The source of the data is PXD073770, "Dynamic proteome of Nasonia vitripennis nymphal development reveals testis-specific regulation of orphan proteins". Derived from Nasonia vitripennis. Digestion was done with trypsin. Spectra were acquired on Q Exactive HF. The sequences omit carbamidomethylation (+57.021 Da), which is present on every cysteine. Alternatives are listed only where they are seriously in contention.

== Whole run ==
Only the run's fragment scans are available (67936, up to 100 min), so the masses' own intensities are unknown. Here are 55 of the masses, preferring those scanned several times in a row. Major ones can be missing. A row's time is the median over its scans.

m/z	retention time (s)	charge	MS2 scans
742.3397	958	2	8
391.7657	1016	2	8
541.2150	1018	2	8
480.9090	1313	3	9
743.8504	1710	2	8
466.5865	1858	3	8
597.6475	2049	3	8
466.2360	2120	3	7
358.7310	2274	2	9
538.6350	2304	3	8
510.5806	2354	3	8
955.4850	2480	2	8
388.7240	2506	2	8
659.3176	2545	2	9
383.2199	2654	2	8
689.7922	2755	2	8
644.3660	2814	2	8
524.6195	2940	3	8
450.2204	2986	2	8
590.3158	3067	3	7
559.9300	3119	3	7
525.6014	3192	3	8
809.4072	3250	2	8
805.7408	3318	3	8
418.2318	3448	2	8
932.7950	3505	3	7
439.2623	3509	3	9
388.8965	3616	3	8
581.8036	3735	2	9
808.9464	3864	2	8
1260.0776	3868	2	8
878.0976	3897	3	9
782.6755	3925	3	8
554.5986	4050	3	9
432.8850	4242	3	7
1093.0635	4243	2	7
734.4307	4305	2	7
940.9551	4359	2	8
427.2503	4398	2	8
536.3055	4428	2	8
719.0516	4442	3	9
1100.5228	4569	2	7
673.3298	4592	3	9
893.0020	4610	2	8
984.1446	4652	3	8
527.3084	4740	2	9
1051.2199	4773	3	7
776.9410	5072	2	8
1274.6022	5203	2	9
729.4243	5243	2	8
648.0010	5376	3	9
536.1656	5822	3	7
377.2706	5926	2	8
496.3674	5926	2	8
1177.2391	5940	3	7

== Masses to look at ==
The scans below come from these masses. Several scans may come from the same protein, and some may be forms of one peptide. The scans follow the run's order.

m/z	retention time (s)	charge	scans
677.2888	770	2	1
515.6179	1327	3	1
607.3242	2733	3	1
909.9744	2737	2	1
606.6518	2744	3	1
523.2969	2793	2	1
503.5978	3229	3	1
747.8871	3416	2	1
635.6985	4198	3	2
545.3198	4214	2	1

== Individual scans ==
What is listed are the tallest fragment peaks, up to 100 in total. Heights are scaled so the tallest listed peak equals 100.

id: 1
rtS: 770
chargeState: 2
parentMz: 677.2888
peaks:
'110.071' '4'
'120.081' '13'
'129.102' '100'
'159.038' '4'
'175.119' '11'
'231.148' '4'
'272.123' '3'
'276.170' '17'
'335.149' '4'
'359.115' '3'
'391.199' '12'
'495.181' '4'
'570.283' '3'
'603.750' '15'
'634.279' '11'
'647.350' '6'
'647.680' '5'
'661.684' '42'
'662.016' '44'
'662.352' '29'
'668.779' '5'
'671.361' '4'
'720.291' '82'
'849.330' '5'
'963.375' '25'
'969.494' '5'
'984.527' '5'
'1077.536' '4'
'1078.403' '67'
Call: FKDNEPQCCR
Probability correct: 99%
Protein: Peptidase C45 hydrolase domain-containing protein (100114612, A0A7M7G1W9)
Fragment ions: 175.119 y1, 335.149 y2, 495.181 y3, 720.291 y5, 849.330 y6, 963.375 y7, 1078.403 y8, 603.750 y9^2, 276.170 b2, 391.199 b3, 634.279 b5, 668.779 precursor-NH3^2, 120.081 F immonium

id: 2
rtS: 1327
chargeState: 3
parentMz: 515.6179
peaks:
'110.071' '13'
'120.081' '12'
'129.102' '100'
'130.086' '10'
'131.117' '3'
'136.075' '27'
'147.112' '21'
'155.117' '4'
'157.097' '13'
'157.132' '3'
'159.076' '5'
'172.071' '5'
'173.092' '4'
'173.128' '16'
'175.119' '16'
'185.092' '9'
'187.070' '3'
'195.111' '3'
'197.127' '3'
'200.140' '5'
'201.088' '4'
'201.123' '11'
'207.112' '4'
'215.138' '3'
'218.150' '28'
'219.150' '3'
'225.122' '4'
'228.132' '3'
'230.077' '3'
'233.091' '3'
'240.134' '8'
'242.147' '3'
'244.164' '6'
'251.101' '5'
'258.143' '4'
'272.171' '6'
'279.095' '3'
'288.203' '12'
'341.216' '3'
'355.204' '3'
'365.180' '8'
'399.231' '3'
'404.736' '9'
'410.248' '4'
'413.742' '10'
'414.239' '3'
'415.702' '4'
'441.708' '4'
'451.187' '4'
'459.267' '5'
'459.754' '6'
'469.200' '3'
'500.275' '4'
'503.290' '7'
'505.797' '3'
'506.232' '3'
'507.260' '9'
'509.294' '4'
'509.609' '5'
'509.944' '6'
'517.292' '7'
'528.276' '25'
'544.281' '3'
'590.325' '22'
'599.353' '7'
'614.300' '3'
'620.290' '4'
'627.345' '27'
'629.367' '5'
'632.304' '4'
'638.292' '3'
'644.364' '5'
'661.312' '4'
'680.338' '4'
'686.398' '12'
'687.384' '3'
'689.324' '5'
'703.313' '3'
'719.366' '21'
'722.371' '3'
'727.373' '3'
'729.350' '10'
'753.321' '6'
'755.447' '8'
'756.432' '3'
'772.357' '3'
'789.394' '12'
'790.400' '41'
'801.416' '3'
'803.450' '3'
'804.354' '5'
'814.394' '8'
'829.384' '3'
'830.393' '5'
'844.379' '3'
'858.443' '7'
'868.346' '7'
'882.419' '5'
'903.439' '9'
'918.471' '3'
Call: RLEEVKAESSQLR
Probability correct: 99%
Protein: Transport and Golgi organization protein 1 (A0A7M7Q286)
Fragment ions: 175.119 y1, 288.203 y2, 503.290 y4, 590.325 y5, 719.366 y6, 790.400 y7, 459.754 y8^2, 399.231 b3, 528.276 b4, 627.345 b5, 413.742 b7^2, 404.736 b7-H2O^2, 599.353 a5, 509.609 precursor-H2O^3, 509.944 precursor-NH3^3

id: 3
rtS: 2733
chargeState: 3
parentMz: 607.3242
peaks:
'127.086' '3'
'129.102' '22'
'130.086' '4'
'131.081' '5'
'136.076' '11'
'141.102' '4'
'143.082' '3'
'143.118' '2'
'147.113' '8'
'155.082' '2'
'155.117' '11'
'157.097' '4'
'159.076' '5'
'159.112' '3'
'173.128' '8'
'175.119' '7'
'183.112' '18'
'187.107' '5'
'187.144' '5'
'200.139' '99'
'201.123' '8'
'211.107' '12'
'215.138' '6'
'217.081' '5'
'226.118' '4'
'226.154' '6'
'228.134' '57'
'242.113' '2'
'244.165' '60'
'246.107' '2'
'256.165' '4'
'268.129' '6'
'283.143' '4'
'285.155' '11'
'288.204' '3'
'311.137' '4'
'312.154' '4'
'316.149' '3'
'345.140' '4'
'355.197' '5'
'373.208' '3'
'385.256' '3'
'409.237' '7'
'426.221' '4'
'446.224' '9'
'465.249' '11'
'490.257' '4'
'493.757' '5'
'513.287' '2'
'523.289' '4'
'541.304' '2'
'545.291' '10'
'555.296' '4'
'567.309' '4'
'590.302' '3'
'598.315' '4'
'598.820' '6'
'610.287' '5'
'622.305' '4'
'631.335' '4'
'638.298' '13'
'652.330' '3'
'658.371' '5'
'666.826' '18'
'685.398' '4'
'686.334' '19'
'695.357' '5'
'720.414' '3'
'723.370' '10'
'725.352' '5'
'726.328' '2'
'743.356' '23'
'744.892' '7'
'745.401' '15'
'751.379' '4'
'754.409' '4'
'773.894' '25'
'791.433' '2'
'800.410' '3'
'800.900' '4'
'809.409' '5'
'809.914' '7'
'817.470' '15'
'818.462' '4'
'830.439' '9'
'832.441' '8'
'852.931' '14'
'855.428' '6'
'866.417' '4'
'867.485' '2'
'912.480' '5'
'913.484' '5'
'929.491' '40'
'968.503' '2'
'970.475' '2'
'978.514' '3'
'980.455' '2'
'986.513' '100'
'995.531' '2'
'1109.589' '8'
Call: LSEVEGAHQLLEEHVK with an M+2 precursor
Probability correct: 90%
Protein: Transport and Golgi organization protein 1 (A0A7M7Q286)
Fragment ions: 147.113 y1, 754.409 y6, 867.485 y7, 695.357 y12^2, 744.892 y13^2, 809.409 y14^2, 852.931 y15^2, 201.123 b2, 686.334 b7, 129.102 y1-H2O, 130.086 y1-NH3, 978.514 y8-NH3, 800.410 y14-H2O^2, 800.900 y14-NH3^2, 183.112 b2-H2O, 312.154 b3-H2O, 173.128 a2, 745.401 y13^2 M+1, 809.914 y14^2 M+1

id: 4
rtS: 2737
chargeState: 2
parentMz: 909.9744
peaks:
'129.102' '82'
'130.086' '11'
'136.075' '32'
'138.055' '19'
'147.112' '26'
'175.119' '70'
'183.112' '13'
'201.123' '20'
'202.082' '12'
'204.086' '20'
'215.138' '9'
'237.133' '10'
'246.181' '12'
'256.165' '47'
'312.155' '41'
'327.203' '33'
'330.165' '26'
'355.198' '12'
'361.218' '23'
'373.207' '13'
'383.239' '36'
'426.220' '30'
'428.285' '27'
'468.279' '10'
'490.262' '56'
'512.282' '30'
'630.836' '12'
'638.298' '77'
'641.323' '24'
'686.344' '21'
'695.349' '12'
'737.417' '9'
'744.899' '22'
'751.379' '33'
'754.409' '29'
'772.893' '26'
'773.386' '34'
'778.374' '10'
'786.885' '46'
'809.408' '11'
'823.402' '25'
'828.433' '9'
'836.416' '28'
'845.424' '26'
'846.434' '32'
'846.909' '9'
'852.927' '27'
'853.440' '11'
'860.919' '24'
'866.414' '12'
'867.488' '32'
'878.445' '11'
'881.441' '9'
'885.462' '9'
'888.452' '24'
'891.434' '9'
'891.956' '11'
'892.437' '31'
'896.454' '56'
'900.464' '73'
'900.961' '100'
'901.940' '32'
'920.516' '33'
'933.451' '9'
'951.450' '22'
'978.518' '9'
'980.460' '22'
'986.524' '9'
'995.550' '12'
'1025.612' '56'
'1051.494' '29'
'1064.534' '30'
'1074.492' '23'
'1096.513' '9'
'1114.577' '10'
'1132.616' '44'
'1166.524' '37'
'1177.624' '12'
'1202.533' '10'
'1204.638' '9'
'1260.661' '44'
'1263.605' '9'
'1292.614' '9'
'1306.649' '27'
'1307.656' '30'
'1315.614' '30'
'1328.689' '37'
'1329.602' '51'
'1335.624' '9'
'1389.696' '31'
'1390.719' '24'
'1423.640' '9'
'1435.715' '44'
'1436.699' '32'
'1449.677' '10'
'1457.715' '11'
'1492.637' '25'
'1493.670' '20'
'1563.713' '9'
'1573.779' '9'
Call: LSEVEGAHQLLEEHVK with an M+1 precursor
Probability correct: 99%
Protein: Transport and Golgi organization protein 1 (A0A7M7Q286)
Fragment ions: 147.112 y1, 246.181 y2, 383.239 y3, 512.282 y4, 641.323 y5, 754.409 y6, 867.488 y7, 995.550 y8, 1132.616 y9, 1260.661 y11, 630.836 y11^2, 1389.696 y12, 744.899 y13^2, 809.408 y14^2, 852.927 y15^2, 201.123 b2, 330.165 b3, 951.450 b9, 1064.534 b10, 1177.624 b11, 1306.649 b12, 1435.715 b13, 786.885 b14^2, 836.416 b15^2, 129.102 y1-H2O, 130.086 y1-NH3, 978.518 y8-NH3, 183.112 b2-H2O, 312.155 b3-H2O, 778.374 b14-NH3^2, 900.464 precursor-H2O^2, 900.961 precursor-NH3^2, 1307.656 b12 M+1

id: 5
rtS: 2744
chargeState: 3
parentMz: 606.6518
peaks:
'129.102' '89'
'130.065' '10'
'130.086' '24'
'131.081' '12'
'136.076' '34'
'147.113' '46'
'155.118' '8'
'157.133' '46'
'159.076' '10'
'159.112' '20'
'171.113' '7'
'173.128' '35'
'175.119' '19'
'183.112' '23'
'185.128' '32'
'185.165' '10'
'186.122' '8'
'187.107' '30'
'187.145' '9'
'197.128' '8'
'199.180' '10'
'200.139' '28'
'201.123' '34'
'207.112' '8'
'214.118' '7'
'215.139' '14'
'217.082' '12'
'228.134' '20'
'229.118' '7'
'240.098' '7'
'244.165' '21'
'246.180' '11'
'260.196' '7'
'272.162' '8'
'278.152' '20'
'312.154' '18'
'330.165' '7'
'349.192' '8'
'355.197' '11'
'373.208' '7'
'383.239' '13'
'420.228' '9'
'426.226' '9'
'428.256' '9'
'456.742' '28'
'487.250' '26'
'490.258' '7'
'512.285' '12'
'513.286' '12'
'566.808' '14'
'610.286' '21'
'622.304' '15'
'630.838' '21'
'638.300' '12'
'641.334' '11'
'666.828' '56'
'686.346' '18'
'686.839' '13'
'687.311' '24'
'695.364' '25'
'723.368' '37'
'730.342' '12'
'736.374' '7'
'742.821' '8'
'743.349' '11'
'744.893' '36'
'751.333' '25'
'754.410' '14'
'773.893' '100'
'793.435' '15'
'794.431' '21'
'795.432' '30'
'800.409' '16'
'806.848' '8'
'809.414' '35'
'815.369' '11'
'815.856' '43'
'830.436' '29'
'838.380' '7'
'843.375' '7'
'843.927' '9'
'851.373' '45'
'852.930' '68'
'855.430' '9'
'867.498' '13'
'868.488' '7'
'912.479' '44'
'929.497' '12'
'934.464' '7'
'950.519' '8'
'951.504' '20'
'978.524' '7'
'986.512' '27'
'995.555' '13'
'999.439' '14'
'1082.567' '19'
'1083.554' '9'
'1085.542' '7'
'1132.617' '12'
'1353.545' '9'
Call: LSEVEGAHQLLEEHVK
Probability correct: 99%
Protein: Transport and Golgi organization protein 1 (A0A7M7Q286)
Fragment ions: 147.113 y1, 246.180 y2, 383.239 y3, 512.285 y4, 641.334 y5, 754.410 y6, 867.498 y7, 995.555 y8, 1132.617 y9, 566.808 y9^2, 630.838 y11^2, 695.364 y12^2, 744.893 y13^2, 809.414 y14^2, 852.930 y15^2, 201.123 b2, 330.165 b3, 686.346 b7, 129.102 y1-H2O, 130.086 y1-NH3, 978.524 y8-NH3, 686.839 y12-NH3^2, 736.374 y13-NH3^2, 800.409 y14-H2O^2, 843.927 y15-H2O^2, 183.112 b2-H2O, 312.154 b3-H2O, 173.128 a2

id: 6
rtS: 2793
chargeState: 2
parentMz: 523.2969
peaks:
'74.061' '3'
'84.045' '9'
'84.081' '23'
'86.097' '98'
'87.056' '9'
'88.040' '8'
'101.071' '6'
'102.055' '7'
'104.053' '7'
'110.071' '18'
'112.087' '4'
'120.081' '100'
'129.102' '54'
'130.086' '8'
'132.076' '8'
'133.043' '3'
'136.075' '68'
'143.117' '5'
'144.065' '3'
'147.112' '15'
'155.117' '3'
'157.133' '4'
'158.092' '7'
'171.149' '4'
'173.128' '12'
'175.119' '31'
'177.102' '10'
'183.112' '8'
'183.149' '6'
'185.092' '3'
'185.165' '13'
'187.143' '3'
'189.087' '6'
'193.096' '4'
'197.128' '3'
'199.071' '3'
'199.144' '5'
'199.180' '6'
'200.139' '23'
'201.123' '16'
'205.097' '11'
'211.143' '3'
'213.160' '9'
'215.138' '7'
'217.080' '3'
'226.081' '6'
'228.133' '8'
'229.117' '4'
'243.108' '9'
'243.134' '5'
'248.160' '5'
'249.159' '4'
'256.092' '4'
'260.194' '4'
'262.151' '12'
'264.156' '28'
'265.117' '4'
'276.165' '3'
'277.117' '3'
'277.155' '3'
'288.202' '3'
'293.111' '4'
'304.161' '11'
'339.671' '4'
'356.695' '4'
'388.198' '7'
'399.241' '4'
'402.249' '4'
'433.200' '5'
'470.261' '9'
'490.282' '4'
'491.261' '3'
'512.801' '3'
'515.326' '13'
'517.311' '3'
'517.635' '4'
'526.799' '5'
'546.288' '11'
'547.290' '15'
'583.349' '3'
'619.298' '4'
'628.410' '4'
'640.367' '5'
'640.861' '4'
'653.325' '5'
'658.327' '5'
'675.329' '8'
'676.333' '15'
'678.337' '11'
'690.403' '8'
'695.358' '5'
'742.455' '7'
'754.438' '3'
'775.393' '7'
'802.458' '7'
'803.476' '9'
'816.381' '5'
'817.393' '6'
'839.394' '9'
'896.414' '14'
Call: NQISLLETK
Probability correct: 95%
Protein: Transport and Golgi organization protein 1 (A0A7M7Q286)
Fragment ions: 147.112 y1, 248.160 y2, 490.282 y4, 690.403 y6, 803.476 y7, 402.249 y7^2, 243.108 b2, 129.102 y1-H2O, 130.086 y1-NH3, 226.081 b2-NH3, 87.056 a1, 74.061 T immonium, 84.045 E-H2O immonium, 84.081 K-NH3 immonium, 86.097 L/I immonium, 101.071 Q immonium, 102.055 E immonium

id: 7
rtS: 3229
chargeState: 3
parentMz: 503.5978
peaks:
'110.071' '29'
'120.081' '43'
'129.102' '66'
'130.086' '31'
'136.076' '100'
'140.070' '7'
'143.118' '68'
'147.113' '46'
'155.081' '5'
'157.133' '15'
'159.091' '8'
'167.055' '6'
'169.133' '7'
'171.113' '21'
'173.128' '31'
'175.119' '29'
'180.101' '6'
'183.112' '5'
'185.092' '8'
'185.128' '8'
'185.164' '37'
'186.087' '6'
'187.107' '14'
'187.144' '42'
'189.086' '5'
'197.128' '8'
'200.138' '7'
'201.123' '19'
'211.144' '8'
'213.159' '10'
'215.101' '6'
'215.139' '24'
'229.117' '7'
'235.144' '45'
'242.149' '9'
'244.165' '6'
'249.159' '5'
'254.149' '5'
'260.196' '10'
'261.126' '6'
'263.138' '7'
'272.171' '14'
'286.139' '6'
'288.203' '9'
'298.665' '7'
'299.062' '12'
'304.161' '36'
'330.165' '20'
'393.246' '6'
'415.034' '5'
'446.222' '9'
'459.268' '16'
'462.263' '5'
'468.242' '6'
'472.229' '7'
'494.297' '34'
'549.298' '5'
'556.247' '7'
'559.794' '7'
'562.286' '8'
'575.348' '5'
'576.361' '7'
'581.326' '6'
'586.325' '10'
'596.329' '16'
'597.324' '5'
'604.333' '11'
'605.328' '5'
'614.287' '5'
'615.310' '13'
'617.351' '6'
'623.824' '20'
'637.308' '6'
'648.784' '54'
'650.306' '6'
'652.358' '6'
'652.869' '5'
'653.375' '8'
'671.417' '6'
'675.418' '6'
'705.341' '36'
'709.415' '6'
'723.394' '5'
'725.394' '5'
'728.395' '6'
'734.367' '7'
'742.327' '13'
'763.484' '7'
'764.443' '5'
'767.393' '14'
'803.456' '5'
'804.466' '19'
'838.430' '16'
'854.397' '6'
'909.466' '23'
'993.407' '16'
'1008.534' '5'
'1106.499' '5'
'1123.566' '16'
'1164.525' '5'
Call: VYQDIRPEDFVK
Probability correct: 99%
Protein: Peptidase C45 hydrolase domain-containing protein (100114612, A0A7M7G1W9)
Fragment ions: 147.113 y1, 393.246 y3, 197.128 y3^2, 637.308 y5, 734.367 y6, 559.794 y9^2, 623.824 y10^2, 263.138 b2, 129.102 y1-H2O, 130.086 y1-NH3, 615.310 y10-NH3^2, 235.144 a2, 120.081 F immonium, 136.076 Y immonium
Further peaks fit a co-eluting peptide: SIEVISSLR, 2+, precursor 502.29. Ions: 175.119 y1, 201.123 b2, 288.203 y2, 330.165 b3, 462.263 y4, 575.348 y5, 803.456 y7

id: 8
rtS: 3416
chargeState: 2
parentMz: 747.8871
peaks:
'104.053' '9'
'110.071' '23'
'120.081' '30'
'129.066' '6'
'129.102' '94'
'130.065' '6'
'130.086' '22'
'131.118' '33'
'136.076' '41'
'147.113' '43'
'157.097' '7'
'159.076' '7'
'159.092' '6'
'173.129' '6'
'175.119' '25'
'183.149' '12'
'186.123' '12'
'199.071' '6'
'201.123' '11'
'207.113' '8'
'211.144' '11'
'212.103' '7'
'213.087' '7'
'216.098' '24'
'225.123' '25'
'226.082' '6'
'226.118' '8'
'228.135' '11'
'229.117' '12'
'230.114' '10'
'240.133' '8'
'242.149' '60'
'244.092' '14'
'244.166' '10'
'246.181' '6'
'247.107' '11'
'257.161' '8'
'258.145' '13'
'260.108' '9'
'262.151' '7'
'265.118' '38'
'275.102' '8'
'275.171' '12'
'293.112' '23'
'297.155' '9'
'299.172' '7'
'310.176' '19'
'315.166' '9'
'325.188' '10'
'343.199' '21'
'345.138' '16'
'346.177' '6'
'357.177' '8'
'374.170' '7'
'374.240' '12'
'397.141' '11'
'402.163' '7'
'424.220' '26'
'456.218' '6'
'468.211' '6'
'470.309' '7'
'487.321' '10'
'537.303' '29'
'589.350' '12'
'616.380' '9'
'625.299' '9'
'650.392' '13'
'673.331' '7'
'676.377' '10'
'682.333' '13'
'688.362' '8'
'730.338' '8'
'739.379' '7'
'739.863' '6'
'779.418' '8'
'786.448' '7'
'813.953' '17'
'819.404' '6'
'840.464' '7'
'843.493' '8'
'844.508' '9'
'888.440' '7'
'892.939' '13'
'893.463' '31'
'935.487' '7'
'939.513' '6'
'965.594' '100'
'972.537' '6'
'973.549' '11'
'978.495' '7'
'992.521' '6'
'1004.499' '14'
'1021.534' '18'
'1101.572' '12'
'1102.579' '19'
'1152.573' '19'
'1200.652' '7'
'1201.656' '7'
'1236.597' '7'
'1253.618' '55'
Call: IQTMQNEILNYK
Probability correct: 99%
Protein: Transport and Golgi organization protein 1 (A0A7M7Q286)
Fragment ions: 147.113 y1, 310.176 y2, 424.220 y3, 537.303 y4, 650.392 y5, 779.418 y6, 893.463 y7, 1021.534 y8, 1152.573 y9, 1253.618 y10, 242.149 b2, 343.199 b3, 129.102 y1-H2O, 130.086 y1-NH3, 1004.499 y8-NH3, 1236.597 y10-NH3, 682.333 y11-H2O^2, 225.123 b2-NH3, 325.188 b3-H2O, 739.379 precursor-NH3^2, 357.177 internal-NEI, 104.053 M immonium, 136.076 Y immonium
Further peaks fit a co-eluting peptide: TNEGKPWVLPVVR, 2+, precursor 747.93. Ions: 175.119 y1, 216.098 b2, 345.138 b3, 402.163 b4, 470.309 y4, 965.594 y8

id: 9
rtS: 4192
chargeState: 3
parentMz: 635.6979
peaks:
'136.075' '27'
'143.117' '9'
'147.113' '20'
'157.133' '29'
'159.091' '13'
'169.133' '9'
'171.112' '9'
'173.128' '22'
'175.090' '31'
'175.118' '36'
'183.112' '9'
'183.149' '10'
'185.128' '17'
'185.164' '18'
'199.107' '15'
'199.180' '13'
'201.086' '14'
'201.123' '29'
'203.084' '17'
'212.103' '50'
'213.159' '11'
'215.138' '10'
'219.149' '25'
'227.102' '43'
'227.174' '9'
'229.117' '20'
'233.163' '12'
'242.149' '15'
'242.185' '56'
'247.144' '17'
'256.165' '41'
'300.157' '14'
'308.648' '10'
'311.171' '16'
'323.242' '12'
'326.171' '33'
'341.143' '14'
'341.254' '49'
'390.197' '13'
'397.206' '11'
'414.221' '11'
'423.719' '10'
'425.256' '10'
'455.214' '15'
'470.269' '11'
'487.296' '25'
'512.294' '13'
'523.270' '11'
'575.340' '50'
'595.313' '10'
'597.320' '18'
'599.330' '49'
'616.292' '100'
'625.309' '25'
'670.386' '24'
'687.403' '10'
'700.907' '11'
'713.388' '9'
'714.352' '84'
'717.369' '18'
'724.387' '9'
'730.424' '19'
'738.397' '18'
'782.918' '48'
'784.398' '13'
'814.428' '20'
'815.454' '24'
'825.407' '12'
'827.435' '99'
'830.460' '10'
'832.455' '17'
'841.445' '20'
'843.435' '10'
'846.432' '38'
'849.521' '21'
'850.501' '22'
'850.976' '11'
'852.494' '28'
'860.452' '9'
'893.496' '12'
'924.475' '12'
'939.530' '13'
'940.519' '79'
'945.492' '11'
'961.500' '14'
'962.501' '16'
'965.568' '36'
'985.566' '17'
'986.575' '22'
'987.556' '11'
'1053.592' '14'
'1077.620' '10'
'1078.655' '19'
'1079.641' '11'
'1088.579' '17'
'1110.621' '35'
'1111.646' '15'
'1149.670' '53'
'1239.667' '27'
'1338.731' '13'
Call: LKVPEVEGLIIDSSIHR
Probability correct: 99%
Protein: Peptidase C45 hydrolase domain-containing protein (100114612, A0A7M7G1W9)
Fragment ions: 175.118 y1, 425.256 y3, 512.294 y4, 599.330 y5, 714.352 y6, 827.435 y7, 414.221 y7^2, 940.519 y8, 1053.592 y9, 1110.621 y10, 1239.667 y11, 1338.731 y12, 782.918 y14^2, 832.455 y15^2, 242.185 b2, 341.254 b3, 965.568 b9, 1078.655 b10, 323.242 b3-H2O, 300.157 internal-EGL, 326.171 internal-VPE, 455.214 internal-PEVE
Further peaks fit a co-eluting peptide: DLKLENAGVFVVPENEK, 3+, precursor 634.34. Ions: 147.113 y1, 229.117 b2, 390.197 y3, 616.292 y5, 814.428 y7, 841.445 b8, 961.500 y8

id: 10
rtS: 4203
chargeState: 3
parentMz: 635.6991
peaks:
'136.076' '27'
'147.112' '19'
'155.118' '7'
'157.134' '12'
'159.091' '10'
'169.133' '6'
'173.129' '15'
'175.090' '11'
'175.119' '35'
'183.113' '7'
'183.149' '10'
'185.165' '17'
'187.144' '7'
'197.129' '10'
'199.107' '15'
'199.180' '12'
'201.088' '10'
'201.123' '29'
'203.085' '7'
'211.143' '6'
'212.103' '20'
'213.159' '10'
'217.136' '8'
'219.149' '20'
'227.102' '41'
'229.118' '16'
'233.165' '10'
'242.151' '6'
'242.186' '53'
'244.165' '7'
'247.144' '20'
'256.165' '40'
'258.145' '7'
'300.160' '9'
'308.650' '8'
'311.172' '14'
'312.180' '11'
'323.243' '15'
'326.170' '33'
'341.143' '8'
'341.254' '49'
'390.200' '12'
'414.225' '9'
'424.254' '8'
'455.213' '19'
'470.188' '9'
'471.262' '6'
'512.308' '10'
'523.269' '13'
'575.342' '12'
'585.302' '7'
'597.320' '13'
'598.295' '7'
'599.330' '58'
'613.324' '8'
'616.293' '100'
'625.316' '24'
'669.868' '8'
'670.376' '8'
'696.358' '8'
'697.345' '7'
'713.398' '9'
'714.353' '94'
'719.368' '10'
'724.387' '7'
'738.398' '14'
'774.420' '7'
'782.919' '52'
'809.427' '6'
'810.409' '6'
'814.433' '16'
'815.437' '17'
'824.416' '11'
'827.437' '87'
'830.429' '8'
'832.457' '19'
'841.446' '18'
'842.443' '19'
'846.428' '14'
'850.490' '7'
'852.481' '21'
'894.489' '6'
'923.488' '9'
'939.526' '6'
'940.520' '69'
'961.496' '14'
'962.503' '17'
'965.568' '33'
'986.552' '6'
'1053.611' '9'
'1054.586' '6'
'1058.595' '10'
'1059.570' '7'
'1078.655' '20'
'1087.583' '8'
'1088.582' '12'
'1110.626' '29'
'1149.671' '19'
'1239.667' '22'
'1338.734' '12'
Same precursor as scan 9 and at about the same time. The peaks in common include scan 9's y7^2, y8, y9, y10, y11, y12, y14^2 and y15^2.
Call: LKVPEVEGLIIDSSIHR
Probability correct: 99%
Protein: Peptidase C45 hydrolase domain-containing protein (100114612, A0A7M7G1W9)
Fragment ions: 175.119 y1, 312.180 y2, 599.330 y5, 714.353 y6, 827.437 y7, 414.225 y7^2, 940.520 y8, 1053.611 y9, 1110.626 y10, 1239.667 y11, 1338.734 y12, 669.868 y12^2, 782.919 y14^2, 832.457 y15^2, 242.186 b2, 341.254 b3, 852.481 b8, 965.568 b9, 1078.655 b10, 809.427 y7-H2O, 810.409 y7-NH3, 923.488 y8-NH3, 323.243 b3-H2O, 211.143 b4-NH3^2, 169.133 internal-VP-CO, 173.129 internal-SI-CO, 183.113 internal-SI-H2O, 197.129 internal-VP, 199.107 internal-PE-CO, 201.123 internal-SI, 227.102 internal-PE, 326.170 internal-VPE, 455.213 internal-PEVE, 625.316 internal-PEVEGL
Further peaks fit a co-eluting peptide: DLKLENAGVFVVPENEK, 3+, precursor 634.34. Ions: 147.112 y1, 229.118 b2, 390.200 y3, 616.293 y5, 814.433 y7, 841.446 b8, 961.496 y8, 1087.583 b10

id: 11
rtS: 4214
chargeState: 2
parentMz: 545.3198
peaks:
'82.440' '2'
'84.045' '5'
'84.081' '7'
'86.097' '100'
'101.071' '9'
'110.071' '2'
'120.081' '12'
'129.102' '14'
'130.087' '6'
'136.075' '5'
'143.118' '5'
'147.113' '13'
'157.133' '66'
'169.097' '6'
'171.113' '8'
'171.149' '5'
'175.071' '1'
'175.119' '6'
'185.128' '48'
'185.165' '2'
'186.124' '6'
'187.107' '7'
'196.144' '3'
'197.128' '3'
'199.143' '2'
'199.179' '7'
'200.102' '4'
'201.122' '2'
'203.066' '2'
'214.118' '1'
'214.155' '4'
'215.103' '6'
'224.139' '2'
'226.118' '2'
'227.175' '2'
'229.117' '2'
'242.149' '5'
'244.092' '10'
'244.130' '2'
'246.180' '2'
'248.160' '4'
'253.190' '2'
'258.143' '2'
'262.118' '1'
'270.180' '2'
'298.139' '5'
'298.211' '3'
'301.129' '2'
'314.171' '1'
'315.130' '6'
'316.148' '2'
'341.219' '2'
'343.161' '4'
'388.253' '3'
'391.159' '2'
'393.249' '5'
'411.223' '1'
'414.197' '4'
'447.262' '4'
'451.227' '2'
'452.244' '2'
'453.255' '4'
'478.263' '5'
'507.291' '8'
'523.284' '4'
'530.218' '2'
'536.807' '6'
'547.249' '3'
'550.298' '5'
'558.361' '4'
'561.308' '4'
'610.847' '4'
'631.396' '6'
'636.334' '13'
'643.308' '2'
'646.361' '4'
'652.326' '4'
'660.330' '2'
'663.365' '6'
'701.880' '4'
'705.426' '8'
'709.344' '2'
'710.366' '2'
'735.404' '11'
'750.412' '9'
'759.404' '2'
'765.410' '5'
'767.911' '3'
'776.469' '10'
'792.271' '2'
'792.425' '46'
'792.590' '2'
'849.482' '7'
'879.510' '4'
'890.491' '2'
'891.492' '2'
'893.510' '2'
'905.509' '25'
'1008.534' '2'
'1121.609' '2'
Call: ALLGVENFVK
Probability correct: 99%
Protein: Peptidase C45 hydrolase domain-containing protein (100114612, A0A7M7G1W9)
Fragment ions: 147.113 y1, 246.180 y2, 393.249 y3, 507.291 y4, 636.334 y5, 735.404 y6, 792.425 y7, 905.509 y8, 453.255 y8^2, 185.128 b2, 298.211 b3, 129.102 y1-H2O, 130.087 y1-NH3, 157.133 a2, 536.807 precursor-NH3^2, 143.118 internal-LG-CO, 171.113 internal-LG, 199.179 internal-LL-CO, 201.122 internal-VE-CO, 227.175 internal-LL, 229.117 internal-VE, 244.092 internal-EN, 262.118 internal-NF, 270.180 internal-LGV, 391.159 internal-ENF, 84.045 E-H2O immonium, 84.081 K-NH3 immonium, 86.097 L/I immonium, 120.081 F immonium
Further peaks fit a co-eluting peptide: VDQAVLDKLEAGFTK, 3+, precursor 545.30. Ions: 215.103 b2, 248.160 y2, 343.161 b3, 414.197 b4, 523.284 y5, 652.326 y6, 765.410 y7, 893.510 y8, 1008.534 y9

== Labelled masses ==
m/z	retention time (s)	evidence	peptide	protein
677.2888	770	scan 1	FKDNEPQCCR	Peptidase C45 hydrolase domain-containing protein (A0A7M7G1W9)
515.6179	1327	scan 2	RLEEVKAESSQLR	Transport and Golgi organization protein 1 (A0A7M7Q286)
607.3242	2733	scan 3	LSEVEGAHQLLEEHVK with an M+2 precursor	Transport and Golgi organization protein 1 (A0A7M7Q286)
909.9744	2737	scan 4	LSEVEGAHQLLEEHVK with an M+1 precursor	Transport and Golgi organization protein 1 (A0A7M7Q286)
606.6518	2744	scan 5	LSEVEGAHQLLEEHVK	Transport and Golgi organization protein 1 (A0A7M7Q286)
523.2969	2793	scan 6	NQISLLETK	Transport and Golgi organization protein 1 (A0A7M7Q286)
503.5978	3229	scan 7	VYQDIRPEDFVK	Peptidase C45 hydrolase domain-containing protein (A0A7M7G1W9)
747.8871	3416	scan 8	IQTMQNEILNYK	Transport and Golgi organization protein 1 (A0A7M7Q286)
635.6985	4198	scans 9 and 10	LKVPEVEGLIIDSSIHR	Peptidase C45 hydrolase domain-containing protein (A0A7M7G1W9)
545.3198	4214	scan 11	ALLGVENFVK	Peptidase C45 hydrolase domain-containing protein (A0A7M7G1W9)

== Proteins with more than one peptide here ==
- Scans 1, 7, 9, 10 and 11: 4 peptides of Peptidase C45 hydrolase domain-containing protein (100114612, A0A7M7G1W9). These scans cover residues 222-231, 299-315, 345-356 and 390-399 of its 404 residues.
- Scans 2, 3, 4, 5, 6 and 8: 4 peptides of Transport and Golgi organization protein 1 (A0A7M7Q286). These scans cover residues 1005-1020, 1082-1093, 1112-1120 and 1134-1146 of its 1383 residues.